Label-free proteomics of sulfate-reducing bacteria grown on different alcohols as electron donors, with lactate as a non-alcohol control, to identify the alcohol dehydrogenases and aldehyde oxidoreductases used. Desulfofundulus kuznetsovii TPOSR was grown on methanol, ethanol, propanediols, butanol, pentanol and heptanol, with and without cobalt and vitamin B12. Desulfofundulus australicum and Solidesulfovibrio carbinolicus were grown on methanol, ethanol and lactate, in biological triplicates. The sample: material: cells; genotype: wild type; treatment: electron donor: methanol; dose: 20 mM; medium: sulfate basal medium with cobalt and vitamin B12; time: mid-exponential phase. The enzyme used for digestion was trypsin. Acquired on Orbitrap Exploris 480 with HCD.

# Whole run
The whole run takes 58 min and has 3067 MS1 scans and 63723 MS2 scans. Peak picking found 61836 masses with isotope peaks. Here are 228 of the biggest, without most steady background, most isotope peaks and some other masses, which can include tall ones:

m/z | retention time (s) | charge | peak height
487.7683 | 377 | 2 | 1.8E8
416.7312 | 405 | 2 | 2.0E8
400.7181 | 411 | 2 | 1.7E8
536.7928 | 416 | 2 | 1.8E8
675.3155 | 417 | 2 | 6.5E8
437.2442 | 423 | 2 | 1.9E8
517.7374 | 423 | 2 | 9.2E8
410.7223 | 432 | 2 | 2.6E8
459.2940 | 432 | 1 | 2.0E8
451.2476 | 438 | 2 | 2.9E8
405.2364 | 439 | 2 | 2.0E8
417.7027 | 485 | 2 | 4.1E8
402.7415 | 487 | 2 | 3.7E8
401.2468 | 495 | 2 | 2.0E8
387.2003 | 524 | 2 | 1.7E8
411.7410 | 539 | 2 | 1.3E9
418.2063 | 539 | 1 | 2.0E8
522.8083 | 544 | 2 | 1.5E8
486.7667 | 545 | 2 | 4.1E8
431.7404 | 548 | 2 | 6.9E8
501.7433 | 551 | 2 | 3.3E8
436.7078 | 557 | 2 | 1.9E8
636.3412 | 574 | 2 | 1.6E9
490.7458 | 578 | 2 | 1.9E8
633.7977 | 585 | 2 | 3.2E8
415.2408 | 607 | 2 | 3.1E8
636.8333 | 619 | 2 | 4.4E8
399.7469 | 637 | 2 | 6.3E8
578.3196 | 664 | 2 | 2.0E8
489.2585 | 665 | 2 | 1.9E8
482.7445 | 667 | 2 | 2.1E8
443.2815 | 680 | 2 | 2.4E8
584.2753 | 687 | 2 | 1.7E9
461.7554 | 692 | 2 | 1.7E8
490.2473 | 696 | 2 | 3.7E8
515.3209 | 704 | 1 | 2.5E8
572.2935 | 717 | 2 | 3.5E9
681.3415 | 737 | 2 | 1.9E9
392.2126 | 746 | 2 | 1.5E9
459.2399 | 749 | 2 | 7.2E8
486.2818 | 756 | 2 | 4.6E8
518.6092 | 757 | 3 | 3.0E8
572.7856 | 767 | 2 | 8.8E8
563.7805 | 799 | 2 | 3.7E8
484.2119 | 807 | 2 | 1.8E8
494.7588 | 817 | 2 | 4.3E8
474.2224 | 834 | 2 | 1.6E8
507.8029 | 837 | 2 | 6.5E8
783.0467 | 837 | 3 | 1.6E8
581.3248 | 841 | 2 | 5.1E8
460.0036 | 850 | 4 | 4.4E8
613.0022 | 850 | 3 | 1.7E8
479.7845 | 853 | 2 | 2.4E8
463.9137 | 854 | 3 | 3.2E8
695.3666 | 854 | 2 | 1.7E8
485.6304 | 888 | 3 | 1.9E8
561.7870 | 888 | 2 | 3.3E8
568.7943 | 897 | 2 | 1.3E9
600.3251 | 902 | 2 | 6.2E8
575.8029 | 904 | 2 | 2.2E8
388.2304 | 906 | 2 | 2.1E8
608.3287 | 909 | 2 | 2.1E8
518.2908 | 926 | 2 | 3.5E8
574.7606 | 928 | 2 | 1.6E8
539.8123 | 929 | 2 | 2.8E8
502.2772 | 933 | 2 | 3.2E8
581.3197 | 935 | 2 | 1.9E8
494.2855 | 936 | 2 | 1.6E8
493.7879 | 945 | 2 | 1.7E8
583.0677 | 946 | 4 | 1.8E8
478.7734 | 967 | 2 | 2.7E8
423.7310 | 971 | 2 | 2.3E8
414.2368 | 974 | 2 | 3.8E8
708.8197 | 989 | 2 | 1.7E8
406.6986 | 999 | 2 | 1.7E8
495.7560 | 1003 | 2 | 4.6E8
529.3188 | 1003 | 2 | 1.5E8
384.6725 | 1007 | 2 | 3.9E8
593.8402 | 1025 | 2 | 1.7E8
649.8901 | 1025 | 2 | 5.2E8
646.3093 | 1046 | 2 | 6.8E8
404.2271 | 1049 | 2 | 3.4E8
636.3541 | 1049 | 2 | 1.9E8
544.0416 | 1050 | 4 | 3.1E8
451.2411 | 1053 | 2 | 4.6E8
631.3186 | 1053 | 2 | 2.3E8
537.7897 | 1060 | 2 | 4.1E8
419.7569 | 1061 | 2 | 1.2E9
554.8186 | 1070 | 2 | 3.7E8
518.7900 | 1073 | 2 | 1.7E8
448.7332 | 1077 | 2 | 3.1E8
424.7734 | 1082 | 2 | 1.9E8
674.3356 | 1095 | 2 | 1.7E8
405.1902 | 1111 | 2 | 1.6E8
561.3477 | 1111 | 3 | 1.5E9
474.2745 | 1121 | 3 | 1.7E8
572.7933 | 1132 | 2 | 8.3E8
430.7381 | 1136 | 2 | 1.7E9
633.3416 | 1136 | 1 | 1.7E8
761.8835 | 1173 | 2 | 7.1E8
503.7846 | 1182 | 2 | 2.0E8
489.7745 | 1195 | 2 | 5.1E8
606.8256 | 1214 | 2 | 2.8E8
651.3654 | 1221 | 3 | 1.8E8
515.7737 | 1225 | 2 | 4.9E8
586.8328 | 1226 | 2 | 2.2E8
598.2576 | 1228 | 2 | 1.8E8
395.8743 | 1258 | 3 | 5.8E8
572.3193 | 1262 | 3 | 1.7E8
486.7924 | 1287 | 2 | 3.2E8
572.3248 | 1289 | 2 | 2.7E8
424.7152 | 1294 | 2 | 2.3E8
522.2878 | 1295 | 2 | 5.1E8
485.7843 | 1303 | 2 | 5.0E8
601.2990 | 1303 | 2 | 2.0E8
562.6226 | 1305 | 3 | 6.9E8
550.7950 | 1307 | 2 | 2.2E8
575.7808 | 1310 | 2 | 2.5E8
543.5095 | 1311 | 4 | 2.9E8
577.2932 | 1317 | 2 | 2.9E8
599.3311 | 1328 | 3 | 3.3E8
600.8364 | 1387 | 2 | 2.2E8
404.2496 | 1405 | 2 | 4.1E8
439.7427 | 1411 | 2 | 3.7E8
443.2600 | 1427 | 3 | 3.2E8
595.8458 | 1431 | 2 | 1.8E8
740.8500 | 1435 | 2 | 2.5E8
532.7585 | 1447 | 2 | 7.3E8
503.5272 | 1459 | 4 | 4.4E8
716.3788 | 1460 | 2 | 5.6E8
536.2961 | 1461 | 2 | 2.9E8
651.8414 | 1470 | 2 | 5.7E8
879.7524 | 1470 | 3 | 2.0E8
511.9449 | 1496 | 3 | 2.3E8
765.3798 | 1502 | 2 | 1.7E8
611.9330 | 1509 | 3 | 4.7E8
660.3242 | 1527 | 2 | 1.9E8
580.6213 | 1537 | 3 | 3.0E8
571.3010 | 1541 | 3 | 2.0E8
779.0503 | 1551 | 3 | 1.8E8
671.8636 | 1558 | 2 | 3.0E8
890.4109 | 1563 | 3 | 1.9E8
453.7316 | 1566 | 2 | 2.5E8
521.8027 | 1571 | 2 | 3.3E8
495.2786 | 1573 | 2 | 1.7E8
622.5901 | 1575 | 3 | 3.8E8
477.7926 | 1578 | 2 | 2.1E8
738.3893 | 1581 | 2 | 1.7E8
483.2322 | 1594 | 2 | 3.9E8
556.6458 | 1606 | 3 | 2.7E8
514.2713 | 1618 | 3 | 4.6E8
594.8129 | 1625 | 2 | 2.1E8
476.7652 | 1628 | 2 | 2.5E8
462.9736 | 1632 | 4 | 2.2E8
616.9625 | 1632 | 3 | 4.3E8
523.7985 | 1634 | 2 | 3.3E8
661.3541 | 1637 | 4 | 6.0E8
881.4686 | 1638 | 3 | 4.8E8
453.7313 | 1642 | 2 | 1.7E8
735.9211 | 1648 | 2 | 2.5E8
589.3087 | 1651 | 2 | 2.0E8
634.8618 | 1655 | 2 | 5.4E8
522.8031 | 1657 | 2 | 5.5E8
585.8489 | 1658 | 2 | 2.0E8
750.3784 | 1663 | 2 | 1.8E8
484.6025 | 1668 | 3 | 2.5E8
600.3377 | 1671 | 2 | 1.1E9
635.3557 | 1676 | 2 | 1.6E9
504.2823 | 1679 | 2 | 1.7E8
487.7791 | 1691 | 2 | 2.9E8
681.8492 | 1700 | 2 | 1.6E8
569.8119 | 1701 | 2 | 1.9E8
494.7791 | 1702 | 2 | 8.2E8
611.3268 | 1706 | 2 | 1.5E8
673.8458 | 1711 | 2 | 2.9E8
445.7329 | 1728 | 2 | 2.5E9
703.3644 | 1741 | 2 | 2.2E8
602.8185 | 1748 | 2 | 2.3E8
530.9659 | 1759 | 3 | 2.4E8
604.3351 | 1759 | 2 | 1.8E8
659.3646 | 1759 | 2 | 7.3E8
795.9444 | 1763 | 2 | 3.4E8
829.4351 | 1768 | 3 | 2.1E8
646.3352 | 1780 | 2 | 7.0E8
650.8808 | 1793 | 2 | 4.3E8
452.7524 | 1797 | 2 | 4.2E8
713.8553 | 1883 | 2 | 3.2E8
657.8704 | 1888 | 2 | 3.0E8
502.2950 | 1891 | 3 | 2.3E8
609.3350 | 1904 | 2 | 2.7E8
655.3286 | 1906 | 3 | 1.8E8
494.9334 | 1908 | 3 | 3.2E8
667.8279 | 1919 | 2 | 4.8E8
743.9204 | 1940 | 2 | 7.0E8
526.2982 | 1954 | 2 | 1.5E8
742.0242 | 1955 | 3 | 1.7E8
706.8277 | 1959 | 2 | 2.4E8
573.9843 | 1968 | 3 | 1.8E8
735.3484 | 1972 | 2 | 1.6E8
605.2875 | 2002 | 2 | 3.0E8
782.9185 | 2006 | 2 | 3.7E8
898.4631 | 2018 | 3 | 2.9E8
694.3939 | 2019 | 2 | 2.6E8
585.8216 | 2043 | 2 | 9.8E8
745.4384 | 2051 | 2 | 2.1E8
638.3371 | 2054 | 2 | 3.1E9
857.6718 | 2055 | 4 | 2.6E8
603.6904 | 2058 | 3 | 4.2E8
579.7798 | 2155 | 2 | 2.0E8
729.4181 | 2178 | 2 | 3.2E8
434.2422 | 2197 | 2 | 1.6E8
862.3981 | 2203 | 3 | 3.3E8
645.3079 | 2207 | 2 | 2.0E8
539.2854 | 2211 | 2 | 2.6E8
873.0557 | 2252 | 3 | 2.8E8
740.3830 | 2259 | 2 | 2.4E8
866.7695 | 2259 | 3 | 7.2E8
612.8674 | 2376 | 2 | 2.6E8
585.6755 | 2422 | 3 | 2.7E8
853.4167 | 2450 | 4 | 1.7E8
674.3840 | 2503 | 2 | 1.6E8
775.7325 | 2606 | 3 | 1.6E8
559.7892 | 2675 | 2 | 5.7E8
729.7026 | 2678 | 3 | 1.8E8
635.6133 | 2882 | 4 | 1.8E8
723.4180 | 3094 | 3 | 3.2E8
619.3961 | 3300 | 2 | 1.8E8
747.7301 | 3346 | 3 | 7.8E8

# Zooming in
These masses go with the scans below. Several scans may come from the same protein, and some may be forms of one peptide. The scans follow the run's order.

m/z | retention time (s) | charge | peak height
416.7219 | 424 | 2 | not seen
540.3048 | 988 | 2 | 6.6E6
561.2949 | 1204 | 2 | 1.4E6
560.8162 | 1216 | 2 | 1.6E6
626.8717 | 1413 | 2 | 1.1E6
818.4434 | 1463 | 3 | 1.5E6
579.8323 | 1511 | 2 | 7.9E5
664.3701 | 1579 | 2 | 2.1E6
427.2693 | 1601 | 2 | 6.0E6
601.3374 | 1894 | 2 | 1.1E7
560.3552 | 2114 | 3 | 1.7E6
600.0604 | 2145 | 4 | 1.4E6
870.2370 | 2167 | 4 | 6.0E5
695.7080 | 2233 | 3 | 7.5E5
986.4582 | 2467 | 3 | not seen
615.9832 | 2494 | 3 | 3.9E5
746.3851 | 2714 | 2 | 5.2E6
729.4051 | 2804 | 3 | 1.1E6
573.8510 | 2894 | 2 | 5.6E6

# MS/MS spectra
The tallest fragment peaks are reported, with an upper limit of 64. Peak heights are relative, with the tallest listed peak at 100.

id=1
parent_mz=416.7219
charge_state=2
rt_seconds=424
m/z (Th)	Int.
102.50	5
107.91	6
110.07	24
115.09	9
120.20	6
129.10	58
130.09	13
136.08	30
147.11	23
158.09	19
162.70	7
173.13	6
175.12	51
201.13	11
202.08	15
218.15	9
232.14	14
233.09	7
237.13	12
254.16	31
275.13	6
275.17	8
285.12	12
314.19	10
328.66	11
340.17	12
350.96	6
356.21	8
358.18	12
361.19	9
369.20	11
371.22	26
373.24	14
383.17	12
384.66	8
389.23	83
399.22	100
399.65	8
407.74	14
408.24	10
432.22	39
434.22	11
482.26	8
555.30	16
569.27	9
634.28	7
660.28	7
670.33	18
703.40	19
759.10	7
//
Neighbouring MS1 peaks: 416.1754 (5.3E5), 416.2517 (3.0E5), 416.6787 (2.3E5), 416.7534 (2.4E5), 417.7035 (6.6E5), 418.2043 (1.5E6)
Assignments: none
Match: no confident match

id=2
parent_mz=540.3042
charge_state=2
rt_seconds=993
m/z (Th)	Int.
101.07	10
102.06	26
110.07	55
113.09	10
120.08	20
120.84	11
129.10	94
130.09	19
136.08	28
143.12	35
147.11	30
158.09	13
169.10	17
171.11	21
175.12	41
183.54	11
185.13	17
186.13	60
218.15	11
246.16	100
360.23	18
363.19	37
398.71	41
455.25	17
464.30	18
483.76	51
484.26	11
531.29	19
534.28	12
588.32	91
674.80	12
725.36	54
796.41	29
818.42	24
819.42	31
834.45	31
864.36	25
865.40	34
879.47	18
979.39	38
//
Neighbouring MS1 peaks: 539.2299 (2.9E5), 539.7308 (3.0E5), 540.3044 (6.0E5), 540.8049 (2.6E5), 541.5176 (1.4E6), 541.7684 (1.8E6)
Assignments: none
Match: none found

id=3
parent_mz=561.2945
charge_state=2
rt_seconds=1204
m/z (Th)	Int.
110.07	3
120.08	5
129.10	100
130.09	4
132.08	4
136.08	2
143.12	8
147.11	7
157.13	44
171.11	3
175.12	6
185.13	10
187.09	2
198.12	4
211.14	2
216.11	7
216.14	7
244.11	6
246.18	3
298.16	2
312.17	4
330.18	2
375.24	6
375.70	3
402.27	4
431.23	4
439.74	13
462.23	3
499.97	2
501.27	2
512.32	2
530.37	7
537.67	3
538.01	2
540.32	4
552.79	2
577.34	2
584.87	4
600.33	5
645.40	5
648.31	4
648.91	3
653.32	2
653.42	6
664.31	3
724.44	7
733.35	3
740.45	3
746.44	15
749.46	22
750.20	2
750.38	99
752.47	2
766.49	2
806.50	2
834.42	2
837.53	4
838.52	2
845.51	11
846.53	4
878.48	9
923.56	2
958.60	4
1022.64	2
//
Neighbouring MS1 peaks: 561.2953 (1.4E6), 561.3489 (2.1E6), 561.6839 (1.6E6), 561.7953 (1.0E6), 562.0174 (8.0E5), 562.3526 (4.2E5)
Assignments: none
Match: unknown
Some peaks fit a peptide that may have been co-isolated: ALGGSKPLIVTDKGVVK (3+, m/z 561.35): y(1) at 147.11 | b(2) at 185.13 | y(2) at 246.18 | y(4) at 402.27 | y(5) at 530.37 | b(8) at 724.44 | y(7) at 746.44 | y(8) at 845.51 | y(9) at 958.60

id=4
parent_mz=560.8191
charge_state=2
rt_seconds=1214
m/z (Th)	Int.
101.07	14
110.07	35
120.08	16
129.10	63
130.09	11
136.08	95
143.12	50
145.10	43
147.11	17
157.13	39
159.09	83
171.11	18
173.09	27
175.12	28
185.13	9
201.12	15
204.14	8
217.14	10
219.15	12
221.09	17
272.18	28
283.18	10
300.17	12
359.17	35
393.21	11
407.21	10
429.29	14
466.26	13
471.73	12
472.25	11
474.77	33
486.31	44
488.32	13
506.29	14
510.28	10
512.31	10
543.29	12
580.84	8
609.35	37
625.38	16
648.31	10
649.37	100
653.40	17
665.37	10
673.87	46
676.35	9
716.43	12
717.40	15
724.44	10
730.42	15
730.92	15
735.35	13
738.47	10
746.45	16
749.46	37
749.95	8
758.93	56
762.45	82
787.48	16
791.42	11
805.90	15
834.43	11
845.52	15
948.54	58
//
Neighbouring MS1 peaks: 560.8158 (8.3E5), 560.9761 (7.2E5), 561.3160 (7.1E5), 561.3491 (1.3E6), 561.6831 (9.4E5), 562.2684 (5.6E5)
Assignments: y(1) +K at 147.11 | y(4) +PGK at 429.29 | y(5) +G at 486.31 | y(6) +Y at 649.37 | y(7) +L at 762.45 | y(8) +W at 948.54 | y(8)++ at 474.77 | b(2) +TA at 173.09 | b(3) +W at 359.17 | y(1)-H2O at 129.10 | y(1)-NH3 at 130.09 | y(8)-NH3++ at 466.26 | a(2) at 145.10 | YG internal at 221.09 | WL-CO internal at 272.18 | PGK internal at 283.18 | WL internal at 300.17 | imm. Y at 136.08 | imm. W at 159.09
Match: TAWLYGPGKK
ID confidence: 0.90
From: dTDP-4-dehydrorhamnose reductase (rfbD, A0A4P6HS07, Solidesulfovibrio carbinolicus)

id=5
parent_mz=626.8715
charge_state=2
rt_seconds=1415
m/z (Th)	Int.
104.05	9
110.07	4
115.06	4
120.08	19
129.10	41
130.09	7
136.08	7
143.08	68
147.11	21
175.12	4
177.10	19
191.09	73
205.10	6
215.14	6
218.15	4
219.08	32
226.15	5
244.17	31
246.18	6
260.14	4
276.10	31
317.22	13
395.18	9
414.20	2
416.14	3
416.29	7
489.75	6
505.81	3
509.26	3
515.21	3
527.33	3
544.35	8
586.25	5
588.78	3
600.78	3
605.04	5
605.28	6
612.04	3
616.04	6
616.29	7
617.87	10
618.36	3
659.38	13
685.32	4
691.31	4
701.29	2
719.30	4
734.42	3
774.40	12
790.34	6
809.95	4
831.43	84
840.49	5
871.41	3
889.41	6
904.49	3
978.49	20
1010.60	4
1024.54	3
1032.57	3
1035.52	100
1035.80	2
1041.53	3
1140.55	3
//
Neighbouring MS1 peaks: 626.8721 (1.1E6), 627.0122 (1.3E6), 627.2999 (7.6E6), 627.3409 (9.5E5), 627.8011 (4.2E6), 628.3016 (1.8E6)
Assignments: y(1) +K at 147.11 | y(2) +A at 218.15 | y(8) at 840.49 | y(10) +GL at 1010.60 | y(10)++ at 505.81 | y(1)-H2O at 129.10 | y(1)-NH3 at 130.09 | b(9)-H2O at 904.49 | a(2) at 215.14 | prec-H2O++ at 617.87 | prec-NH3++ at 618.36 | imm. H at 110.07
Match: ELGLSHTALLAK
ID confidence: 0.90
From: HTH-type transcriptional regulatory protein TyrR (C3Y92_19670, A0A4P6HR77, Solidesulfovibrio carbinolicus)
Probable co-eluting peptide: SMGFGDDQVAVK (2+, m/z 627.30): b(2) at 219.08 | y(2) at 246.18 | b(3) at 276.10 | y(3) at 317.22 | y(4) at 416.29 | y(5) at 544.35 | y(6) at 659.38 | y(7) at 774.40 | y(8) at 831.43 | y(9) at 978.49 | y(10) at 1035.52

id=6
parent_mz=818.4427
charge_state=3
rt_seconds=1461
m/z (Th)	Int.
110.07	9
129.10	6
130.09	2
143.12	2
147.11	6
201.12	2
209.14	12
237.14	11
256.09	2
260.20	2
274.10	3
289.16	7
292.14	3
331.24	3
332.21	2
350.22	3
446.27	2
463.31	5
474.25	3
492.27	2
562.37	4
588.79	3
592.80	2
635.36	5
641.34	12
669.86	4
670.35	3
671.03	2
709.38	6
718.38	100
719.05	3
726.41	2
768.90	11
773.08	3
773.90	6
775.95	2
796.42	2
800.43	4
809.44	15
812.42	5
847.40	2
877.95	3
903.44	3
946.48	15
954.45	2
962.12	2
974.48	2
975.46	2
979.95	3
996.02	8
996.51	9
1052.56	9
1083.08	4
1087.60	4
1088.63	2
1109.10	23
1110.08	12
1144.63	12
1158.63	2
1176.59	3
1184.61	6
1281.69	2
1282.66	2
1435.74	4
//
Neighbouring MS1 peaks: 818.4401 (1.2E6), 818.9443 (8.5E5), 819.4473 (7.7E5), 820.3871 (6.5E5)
Assignments: y(3) +GGR at 289.16 | y(11) at 903.44 | y(12) +A at 974.48 | y(14) +PL at 1184.61 | y(14)++ at 592.80 | y(19)++ at 877.95 | y(20)++ +H at 946.48 | y(21)++ +V at 996.02 | y(22)++ +L at 1052.56 | y(23)++ +L at 1109.10 | y(24)++ +V at 1158.63 | b(2) +HV at 237.14 | b(3) +L at 350.22 | b(4) +L at 463.31 | b(5) +V at 562.37 | b(11)++ at 635.36 | b(14)++ +PLA at 775.95 | b(22)++ at 1083.08 | b(3)-H2O at 332.21 | a(2) at 209.14 | imm. H at 110.07
Match: HVLLVHELGRDPLAGGSVAAGDGGR
ID confidence: 0.90
From: HTH-type transcriptional regulatory protein TyrR (C3Y92_19670, A0A4P6HR77, Solidesulfovibrio carbinolicus)

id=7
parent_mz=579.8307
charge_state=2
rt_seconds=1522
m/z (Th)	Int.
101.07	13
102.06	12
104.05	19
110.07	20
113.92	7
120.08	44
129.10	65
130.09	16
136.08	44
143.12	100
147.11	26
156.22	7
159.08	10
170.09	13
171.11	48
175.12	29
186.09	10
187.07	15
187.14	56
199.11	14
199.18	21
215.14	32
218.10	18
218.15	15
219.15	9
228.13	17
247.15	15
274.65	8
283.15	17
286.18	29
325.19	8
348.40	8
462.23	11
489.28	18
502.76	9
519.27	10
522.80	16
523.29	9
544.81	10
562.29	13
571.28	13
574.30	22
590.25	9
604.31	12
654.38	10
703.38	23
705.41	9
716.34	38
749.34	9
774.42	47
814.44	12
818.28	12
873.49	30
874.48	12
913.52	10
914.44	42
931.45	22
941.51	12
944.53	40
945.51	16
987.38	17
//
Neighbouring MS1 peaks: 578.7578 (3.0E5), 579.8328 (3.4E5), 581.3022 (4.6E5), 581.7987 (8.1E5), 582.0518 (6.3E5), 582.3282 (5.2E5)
Assignments: y(1) +R at 175.12 | y(5) at 489.28 | y(6) +D at 604.31 | y(7) +V at 703.38 | y(8) +A at 774.42 | y(9) +V at 873.49 | b(2) +TL at 215.14 | b(3) +A at 286.18 | b(9) at 814.44 | a(2) at 187.14 | GLG internal at 228.13
Match: TLAVAVDSGLGR
ID confidence: 0.99
From: Radical SAM core domain-containing protein (C3Y92_16025, A0A4P6HNK9, Solidesulfovibrio carbinolicus)

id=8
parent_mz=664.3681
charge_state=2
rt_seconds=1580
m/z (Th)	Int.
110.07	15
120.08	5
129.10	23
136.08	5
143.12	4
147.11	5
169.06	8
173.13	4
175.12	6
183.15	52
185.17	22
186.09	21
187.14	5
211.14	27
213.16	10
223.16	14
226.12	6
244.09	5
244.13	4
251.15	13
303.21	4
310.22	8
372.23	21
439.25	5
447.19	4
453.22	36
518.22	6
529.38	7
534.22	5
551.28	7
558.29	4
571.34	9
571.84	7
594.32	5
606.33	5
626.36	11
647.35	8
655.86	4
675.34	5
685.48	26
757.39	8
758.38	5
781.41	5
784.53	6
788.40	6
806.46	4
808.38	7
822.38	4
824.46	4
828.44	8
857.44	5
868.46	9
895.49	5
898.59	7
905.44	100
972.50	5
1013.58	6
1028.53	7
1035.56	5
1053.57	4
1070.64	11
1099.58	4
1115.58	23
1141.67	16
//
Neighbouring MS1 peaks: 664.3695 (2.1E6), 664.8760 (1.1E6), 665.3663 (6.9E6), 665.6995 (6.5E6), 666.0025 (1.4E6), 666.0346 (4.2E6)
Assignments: y(1) +K at 147.11 | y(3) +PQ at 372.23 | y(5) +AY at 606.33 | y(7) +SD at 808.38 | y(8) +P at 905.44 | y(8)++ at 453.22 | y(10) +PI at 1115.58 | y(10)++ at 558.29 | b(2) +VL at 213.16 | b(3) +P at 310.22 | b(10) at 1053.57 | y(1)-H2O at 129.10 | b(10)-H2O at 1035.56 | a(2) at 185.17 | prec-NH3++ at 655.86 | DAYP internal at 447.19 | PSDAY internal at 534.22 | imm. Y at 136.08
Match: VLPIPSDAYPQK
ID confidence: 0.99
From: dTDP-4-dehydrorhamnose reductase (rfbD, A0A4P6HS07, Solidesulfovibrio carbinolicus)

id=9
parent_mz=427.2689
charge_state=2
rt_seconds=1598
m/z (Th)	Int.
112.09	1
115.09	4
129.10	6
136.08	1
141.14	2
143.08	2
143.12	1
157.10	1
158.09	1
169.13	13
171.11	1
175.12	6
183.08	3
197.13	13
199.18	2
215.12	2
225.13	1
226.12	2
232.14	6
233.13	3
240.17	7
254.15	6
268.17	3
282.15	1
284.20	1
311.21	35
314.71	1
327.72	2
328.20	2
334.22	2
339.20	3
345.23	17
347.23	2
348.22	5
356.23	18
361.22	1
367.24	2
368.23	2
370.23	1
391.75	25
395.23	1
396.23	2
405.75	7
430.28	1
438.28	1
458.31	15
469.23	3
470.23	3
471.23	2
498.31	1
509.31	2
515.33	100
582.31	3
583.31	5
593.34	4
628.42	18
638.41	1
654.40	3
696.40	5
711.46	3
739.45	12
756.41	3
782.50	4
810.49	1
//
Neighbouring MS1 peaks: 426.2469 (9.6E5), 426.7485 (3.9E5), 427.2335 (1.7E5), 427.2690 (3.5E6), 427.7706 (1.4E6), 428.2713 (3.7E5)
Assignments: none
Match: unknown

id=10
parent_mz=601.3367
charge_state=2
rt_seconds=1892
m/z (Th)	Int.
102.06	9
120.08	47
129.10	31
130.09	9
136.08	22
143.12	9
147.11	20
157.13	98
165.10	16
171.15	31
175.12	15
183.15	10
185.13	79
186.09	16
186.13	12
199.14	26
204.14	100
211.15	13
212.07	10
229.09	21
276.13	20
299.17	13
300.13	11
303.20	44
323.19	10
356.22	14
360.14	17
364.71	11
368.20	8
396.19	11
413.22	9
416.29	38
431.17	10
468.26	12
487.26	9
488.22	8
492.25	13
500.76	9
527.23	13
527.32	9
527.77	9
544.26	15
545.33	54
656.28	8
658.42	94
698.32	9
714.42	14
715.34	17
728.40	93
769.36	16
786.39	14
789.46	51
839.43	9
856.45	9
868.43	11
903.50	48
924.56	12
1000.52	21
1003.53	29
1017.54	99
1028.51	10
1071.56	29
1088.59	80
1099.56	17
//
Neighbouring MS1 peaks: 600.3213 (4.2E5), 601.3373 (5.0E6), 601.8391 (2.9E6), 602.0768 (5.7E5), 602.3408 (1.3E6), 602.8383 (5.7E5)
Assignments: y(1) +K at 147.11 | y(2) +G at 204.14 | y(3) +V at 303.20 | y(4) +L at 416.29 | y(5) +E at 545.33 | y(6) +L at 658.42 | y(7) +M at 789.46 | y(8) +N at 903.50 | y(9) +N at 1017.54 | y(10) +A at 1088.59 | b(2) +IA at 185.13 | b(3) +N at 299.17 | b(4) +N at 413.22 | b(5) +M at 544.26 | b(7) +LE at 786.39 | y(1)-H2O at 129.10 | y(1)-NH3 at 130.09 | y(2)-H2O at 186.13 | y(5)-H2O at 527.32 | y(9)-NH3 at 1000.52 | y(9)-NH3++ at 500.76 | y(10)-NH3 at 1071.56 | b(4)-NH3 at 396.19 | b(5)-NH3 at 527.23 | b(7)-NH3 at 769.36 | a(2) at 157.13 | AN internal at 186.09 | NN internal at 229.09 | ANN internal at 300.13 | LEL internal at 356.22 | NNM internal at 360.14 | ANNM internal at 431.17 | MLEL internal at 487.26 | NMLE internal at 488.22 | imm. E at 102.06
Match: IANNMLELVGK
ID confidence: 0.99
From: Cysteine synthase (cysK, A0A4P6HJ67, Solidesulfovibrio carbinolicus)

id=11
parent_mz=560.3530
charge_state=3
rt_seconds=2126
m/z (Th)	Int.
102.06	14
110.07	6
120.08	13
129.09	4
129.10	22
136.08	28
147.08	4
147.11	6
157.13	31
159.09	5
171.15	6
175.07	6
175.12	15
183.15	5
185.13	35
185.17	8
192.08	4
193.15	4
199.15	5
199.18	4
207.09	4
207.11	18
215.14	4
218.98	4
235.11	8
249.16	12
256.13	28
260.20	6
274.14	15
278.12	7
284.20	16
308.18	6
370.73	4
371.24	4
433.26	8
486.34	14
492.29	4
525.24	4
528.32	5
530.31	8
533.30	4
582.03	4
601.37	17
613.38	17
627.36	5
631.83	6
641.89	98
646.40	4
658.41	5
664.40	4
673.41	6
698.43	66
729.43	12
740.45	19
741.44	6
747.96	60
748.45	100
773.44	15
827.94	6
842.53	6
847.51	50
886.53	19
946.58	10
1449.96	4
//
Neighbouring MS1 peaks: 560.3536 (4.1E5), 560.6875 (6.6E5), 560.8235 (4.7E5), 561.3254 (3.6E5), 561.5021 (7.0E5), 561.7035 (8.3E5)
Assignments: y(1) +R at 175.12 | y(10)++ at 528.32 | y(12)++ +GL at 613.38 | y(13)++ +G at 641.89 | y(14)++ +L at 698.43 | y(15)++ +V at 747.96 | b(2) +AI at 185.13 | b(3) +V at 284.20 | a(2) at 157.13
Match: AIVLGGLTGLVGRPLSR
ID confidence: 0.90
From: dTDP-4-dehydrorhamnose reductase (rfbD, A0A4P6HS07, Solidesulfovibrio carbinolicus)
Probable co-eluting peptide: SSVVFDVLVR (2+, m/z 560.82): b(2) at 175.07 | b(3) at 274.14 | y(4) at 486.34 | y(5) at 601.37 | y(7) at 847.51 | y(8) at 946.58

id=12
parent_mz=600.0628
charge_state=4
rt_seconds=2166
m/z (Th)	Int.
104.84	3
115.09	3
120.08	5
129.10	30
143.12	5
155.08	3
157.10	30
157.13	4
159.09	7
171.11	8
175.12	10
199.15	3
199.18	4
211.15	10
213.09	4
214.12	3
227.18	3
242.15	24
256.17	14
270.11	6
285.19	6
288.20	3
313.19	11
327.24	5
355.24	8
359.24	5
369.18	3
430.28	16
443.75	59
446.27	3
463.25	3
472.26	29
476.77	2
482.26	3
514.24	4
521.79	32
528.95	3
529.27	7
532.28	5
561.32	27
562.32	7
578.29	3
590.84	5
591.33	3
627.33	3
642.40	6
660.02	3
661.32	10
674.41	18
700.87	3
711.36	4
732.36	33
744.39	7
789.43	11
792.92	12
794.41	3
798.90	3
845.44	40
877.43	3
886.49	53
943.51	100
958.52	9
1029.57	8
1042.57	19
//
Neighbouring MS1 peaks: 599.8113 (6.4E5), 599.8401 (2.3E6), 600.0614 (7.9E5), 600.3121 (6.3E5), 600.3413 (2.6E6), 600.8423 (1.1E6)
Assignments: none
Match: no confident match
Some peaks fit a peptide that may have been co-isolated: GVVGPDLMAALR (2+, m/z 599.84): b(2) at 157.10 | y(1) at 175.12 | b(3) at 256.17 | y(2) at 288.20 | y(3) at 359.24 | y(4) at 430.28 | y(5) at 561.32 | y(7) at 789.43 | y(8) at 886.49 | y(9) at 943.51 | y(10) at 1042.57

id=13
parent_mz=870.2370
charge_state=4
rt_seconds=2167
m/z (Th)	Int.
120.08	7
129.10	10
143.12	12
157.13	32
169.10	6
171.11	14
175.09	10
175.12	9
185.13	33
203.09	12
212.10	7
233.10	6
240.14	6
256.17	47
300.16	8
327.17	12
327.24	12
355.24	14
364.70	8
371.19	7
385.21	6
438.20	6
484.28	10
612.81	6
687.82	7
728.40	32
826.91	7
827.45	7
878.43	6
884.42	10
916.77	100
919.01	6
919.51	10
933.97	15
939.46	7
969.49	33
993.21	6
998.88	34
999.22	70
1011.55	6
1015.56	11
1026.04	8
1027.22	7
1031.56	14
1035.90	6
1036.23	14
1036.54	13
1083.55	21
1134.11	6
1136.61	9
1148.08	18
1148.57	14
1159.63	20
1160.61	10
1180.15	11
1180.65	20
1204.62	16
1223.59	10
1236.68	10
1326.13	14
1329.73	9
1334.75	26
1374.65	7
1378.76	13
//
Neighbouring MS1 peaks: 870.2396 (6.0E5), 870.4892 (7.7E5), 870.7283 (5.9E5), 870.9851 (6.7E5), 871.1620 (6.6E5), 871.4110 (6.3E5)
Assignments: y(1) +R at 175.12 | y(6) at 728.40 | y(6)++ at 364.70 | y(9) +GFV at 1031.56 | y(11) +GA at 1159.63 | y(13) +GI at 1329.73 | y(20)++ at 1015.56 | y(23)++ +GGK at 1136.61 | y(24)++ +S at 1180.15 | y(25)++ +L at 1236.68 | y(27)++ +PV at 1334.75 | y(31)+++ at 998.88 | b(2) +AI at 185.13 | b(3) +A at 256.17 | b(4) +V at 355.24 | b(5) +E at 484.28 | b(20)++ at 919.01 | a(2) at 157.13 | a(4) at 327.24 | PAA internal at 240.14 | AVE internal at 300.16 | PAAS internal at 327.17 | imm. F at 120.08 | b(20)++ M+1 at 919.51 | y(31)+++ M+1 at 999.22 | y(24)++ M+1 at 1180.65
Match: AIAVEPAASPVLSGGKPGPHAIQGIGAGFVPEVLDR
ID confidence: 0.90
From: Cysteine synthase (cysK, A0A4P6HJ67, Solidesulfovibrio carbinolicus)

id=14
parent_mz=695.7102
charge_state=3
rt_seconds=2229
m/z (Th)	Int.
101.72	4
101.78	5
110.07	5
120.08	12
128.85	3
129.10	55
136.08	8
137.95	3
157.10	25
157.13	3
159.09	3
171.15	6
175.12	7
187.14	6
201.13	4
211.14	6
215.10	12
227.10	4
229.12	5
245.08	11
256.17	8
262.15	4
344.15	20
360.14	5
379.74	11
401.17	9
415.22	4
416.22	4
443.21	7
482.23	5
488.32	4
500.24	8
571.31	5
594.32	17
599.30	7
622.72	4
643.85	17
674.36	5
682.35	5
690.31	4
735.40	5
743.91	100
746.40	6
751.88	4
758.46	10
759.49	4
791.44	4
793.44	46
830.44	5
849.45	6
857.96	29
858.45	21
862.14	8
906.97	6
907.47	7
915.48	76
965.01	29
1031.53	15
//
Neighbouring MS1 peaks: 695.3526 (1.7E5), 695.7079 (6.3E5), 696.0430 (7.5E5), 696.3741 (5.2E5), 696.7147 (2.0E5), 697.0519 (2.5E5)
Assignments: y(1) +R at 175.12 | y(7) at 758.46 | y(7)++ at 379.74 | y(11)++ at 594.32 | y(12)++ +V at 643.85 | y(14)++ +VT at 743.91 | y(15)++ +V at 793.44 | y(16)++ +E at 857.96 | y(17)++ +D at 915.48 | y(18)++ +V at 965.01 | b(2) +GV at 157.10 | b(3) +V at 256.17 | b(5) +DE at 500.24 | b(6) +V at 599.30 | y(14)-NH3++ at 735.40 | y(16)-NH3++ at 849.45 | y(17)-NH3++ at 906.97 | b(5)-H2O at 482.23 | a(2) at 129.10 | a(6) at 571.31 | VT internal at 201.13 | VD internal at 215.10 | EV internal at 229.12 | DE internal at 245.08 | VDE internal at 344.15 | VVDE internal at 443.21 | y(17)-NH3++ M+1 at 907.47
Match: GVVDEVVTVANEDALATARR
ID confidence: 0.90
From: Cysteine synthase (cysK, A0A4P6HJ67, Solidesulfovibrio carbinolicus)

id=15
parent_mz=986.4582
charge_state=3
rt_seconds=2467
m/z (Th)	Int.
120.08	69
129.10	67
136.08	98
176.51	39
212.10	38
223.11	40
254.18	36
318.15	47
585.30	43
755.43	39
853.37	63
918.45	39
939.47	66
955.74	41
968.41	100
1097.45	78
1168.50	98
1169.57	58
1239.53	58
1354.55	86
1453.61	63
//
Assignments: y(7) at 853.37 | y(8) +D at 968.41 | y(9) +E at 1097.45 | y(11) +AA at 1239.53 | y(12) +D at 1354.55 | y(13) +V at 1453.61 | b(11) at 1169.57 | b(11)++ at 585.30 | imm. F at 120.08 | imm. Y at 136.08
Match: FEATHVVNTVAYTAVDAAEDEADEAYR
ID confidence: 0.90
From: dTDP-4-dehydrorhamnose reductase (rfbD, A0A4P6HS07, Solidesulfovibrio carbinolicus)

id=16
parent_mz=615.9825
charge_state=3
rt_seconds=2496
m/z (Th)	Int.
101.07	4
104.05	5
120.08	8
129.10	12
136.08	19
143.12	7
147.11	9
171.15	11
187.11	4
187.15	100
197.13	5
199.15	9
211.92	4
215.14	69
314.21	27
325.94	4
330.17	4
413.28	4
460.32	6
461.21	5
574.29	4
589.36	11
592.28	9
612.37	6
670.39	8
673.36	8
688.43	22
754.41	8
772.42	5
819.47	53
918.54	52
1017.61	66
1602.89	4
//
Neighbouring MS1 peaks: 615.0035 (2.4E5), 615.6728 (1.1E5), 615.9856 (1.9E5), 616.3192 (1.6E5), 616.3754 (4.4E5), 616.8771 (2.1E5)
Assignments: none
Match: no reliable match
Some peaks fit a peptide that may have been co-isolated: TIVVMVETLVK (2+, m/z 616.37): y(1) at 147.11 | b(2) at 215.14 | y(4) at 460.32 | y(5) at 589.36 | y(6) at 688.43 | y(8) at 918.54 | y(9) at 1017.61

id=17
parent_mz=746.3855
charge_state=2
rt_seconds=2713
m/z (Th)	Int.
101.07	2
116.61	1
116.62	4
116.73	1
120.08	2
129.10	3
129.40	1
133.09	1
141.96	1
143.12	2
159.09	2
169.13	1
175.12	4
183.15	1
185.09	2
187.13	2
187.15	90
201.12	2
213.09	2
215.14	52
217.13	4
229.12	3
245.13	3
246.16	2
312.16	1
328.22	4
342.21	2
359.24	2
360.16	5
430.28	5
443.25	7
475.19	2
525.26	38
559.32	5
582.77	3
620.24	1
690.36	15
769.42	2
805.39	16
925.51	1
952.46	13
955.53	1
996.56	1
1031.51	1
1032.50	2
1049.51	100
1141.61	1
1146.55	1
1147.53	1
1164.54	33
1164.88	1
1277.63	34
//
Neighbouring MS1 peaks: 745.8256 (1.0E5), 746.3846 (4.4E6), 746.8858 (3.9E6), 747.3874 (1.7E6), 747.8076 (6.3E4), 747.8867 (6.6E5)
Assignments: y(1) +R at 175.12 | y(2) +A at 246.16 | y(3) +L at 359.24 | y(4) +A at 430.28 | y(5) +E at 559.32 | y(6) +M at 690.36 | y(7) +D at 805.39 | y(8) +F at 952.46 | y(9) +P at 1049.51 | y(9)++ at 525.26 | y(10) +D at 1164.54 | y(10)++ at 582.77 | y(11) +L at 1277.63 | b(2) +TI at 215.14 | b(3) +L at 328.22 | b(4) +D at 443.25 | y(9)-H2O at 1031.51 | a(2) at 187.15 | DP-CO internal at 185.09 | LD-CO internal at 201.12 | DP internal at 213.09 | PF-CO internal at 217.13 | LD internal at 229.12 | PF internal at 245.13 | ILD internal at 342.21 | DPF internal at 360.16 | DPFD internal at 475.19 | PFDME internal at 620.24 | imm. F at 120.08
Match: TILDPFDMEALAR
ID confidence: 0.99
From: dTDP-4-dehydrorhamnose reductase (rfbD, A0A4P6HS07, Solidesulfovibrio carbinolicus)

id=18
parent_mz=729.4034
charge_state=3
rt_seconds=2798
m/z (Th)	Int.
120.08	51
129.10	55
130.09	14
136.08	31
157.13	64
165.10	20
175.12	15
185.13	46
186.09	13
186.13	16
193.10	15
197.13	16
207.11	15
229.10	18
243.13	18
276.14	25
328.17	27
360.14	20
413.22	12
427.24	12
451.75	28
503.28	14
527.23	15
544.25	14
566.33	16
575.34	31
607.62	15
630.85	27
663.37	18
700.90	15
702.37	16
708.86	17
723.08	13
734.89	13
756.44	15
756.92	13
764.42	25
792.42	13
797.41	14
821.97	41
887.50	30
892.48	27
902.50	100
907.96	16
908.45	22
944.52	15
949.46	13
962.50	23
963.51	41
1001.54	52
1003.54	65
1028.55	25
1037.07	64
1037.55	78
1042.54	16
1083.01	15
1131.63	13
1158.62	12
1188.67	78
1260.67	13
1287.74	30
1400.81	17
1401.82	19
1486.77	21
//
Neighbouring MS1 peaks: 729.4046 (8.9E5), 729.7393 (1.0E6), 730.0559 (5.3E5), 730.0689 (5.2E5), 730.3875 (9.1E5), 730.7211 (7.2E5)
Against scan 10, this peptide measures about 984.53 Da heavier. The peaks in common include scan 10's b(2), b(4) and b(5). Moved by the same mass: scan 10's y(1) to 1131.63 (y(9) here), y(2) to 1188.67 (y(10) here), y(3) to 1287.74 (y(11) here), y(4) to 1400.81 (y(12) here).
Assignments: y(1) +R at 175.12 | y(4) +WLT at 575.34 | y(7) +PMV at 902.50 | y(7)++ at 451.75 | y(8) +T at 1003.54 | y(9) +K at 1131.63 | y(9)++ at 566.33 | y(10) +G at 1188.67 | y(11) +V at 1287.74 | y(12) +L at 1400.81 | y(12)++ at 700.90 | y(14)++ +LE at 821.97 | y(15)++ +M at 887.50 | y(16)++ +N at 944.52 | y(17)++ +N at 1001.54 | y(18)++ +A at 1037.07 | b(2) +IA at 185.13 | b(4) +NN at 413.22 | b(5) +M at 544.25 | y(3)-H2O++ at 186.13 | y(13)-H2O++ at 756.44 | y(13)-NH3++ at 756.92 | y(18)-NH3++ at 1028.55 | b(5)-NH3 at 527.23 | b(10)-H2O at 1037.55 | a(2) at 157.13 | AN internal at 186.09 | NN internal at 229.10 | LE internal at 243.13 | PMV internal at 328.17 | NNM internal at 360.14 | y(12) M+1 at 1401.82
Match: IANNMLELVGKTPMVWLTR
ID confidence: 0.99
From: Cysteine synthase (cysK, A0A4P6HJ67, Solidesulfovibrio carbinolicus)
Probable co-eluting peptide: FQPVMVPEPTVAQTMMILR (3+, m/z 730.05): b(2) at 276.14 | y(5) at 663.37 | b(6) at 702.37 | y(6) at 764.42 | y(7) at 892.48

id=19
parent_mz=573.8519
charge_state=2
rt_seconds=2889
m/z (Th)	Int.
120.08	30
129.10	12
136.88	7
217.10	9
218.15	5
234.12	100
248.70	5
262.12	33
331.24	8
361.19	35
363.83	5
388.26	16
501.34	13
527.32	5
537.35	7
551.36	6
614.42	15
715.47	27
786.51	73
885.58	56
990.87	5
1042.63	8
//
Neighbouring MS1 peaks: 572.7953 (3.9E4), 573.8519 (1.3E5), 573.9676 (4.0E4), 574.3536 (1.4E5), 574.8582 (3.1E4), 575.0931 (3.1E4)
Assignments: y(2) +AK at 218.15 | y(3) +L at 331.24 | y(4) +G at 388.26 | y(5) +L at 501.34 | y(6) +I at 614.42 | y(7) +T at 715.47 | y(8) +A at 786.51 | y(9) +V at 885.58 | b(2) +NF at 262.12 | b(3) +V at 361.19 | y(1)-H2O at 129.10 | a(2) at 234.12 | imm. F at 120.08
Match: NFVATILGLAK
ID confidence: 0.99
From: dTDP-4-dehydrorhamnose reductase (rfbD, A0A4P6HS07, Solidesulfovibrio carbinolicus)

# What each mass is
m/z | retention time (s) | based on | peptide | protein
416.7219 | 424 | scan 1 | unassigned | -
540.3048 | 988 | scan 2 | unassigned | -
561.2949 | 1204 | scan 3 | unassigned | -
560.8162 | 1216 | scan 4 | TAWLYGPGKK | rfbD
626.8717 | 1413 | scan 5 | ELGLSHTALLAK | HTH-type transcriptional regulatory protein TyrR (A0A4P6HR77)
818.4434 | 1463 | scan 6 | HVLLVHELGRDPLAGGSVAAGDGGR | HTH-type transcriptional regulatory protein TyrR (A0A4P6HR77)
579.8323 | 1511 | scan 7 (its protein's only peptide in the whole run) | TLAVAVDSGLGR | Radical SAM core domain-containing protein (A0A4P6HNK9) (rests on one peptide)
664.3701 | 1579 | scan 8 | VLPIPSDAYPQK | rfbD
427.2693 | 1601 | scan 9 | unassigned | -
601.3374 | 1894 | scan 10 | IANNMLELVGK | cysK
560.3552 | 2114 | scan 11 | AIVLGGLTGLVGRPLSR | rfbD
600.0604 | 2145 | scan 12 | unassigned | -
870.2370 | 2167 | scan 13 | AIAVEPAASPVLSGGKPGPHAIQGIGAGFVPEVLDR | cysK
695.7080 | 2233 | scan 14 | GVVDEVVTVANEDALATARR | cysK
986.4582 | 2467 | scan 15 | FEATHVVNTVAYTAVDAAEDEADEAYR | rfbD
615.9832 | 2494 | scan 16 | unassigned | -
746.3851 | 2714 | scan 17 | TILDPFDMEALAR | rfbD
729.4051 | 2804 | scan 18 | IANNMLELVGKTPMVWLTR | cysK
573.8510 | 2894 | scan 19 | NFVATILGLAK | rfbD

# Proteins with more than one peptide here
- Scans 4, 8, 11, 15, 17 and 19: 6 peptides of dTDP-4-dehydrorhamnose reductase (rfbD, A0A4P6HS07, Solidesulfovibrio carbinolicus). These scans cover residues 10-26, 41-53, 58-84, 157-177 and 241-252 of its 293 residues.
- Scans 5 and 6: 2 peptides of HTH-type transcriptional regulatory protein TyrR (C3Y92_19670, A0A4P6HR77, Solidesulfovibrio carbinolicus). These scans cover residues 450-474 and 505-516 of its 523 residues.
- Scans 10, 13, 14 and 18: 4 peptides of Cysteine synthase (cysK, A0A4P6HJ67, Solidesulfovibrio carbinolicus). These scans cover residues 3-21 and 199-254 of its 309 residues.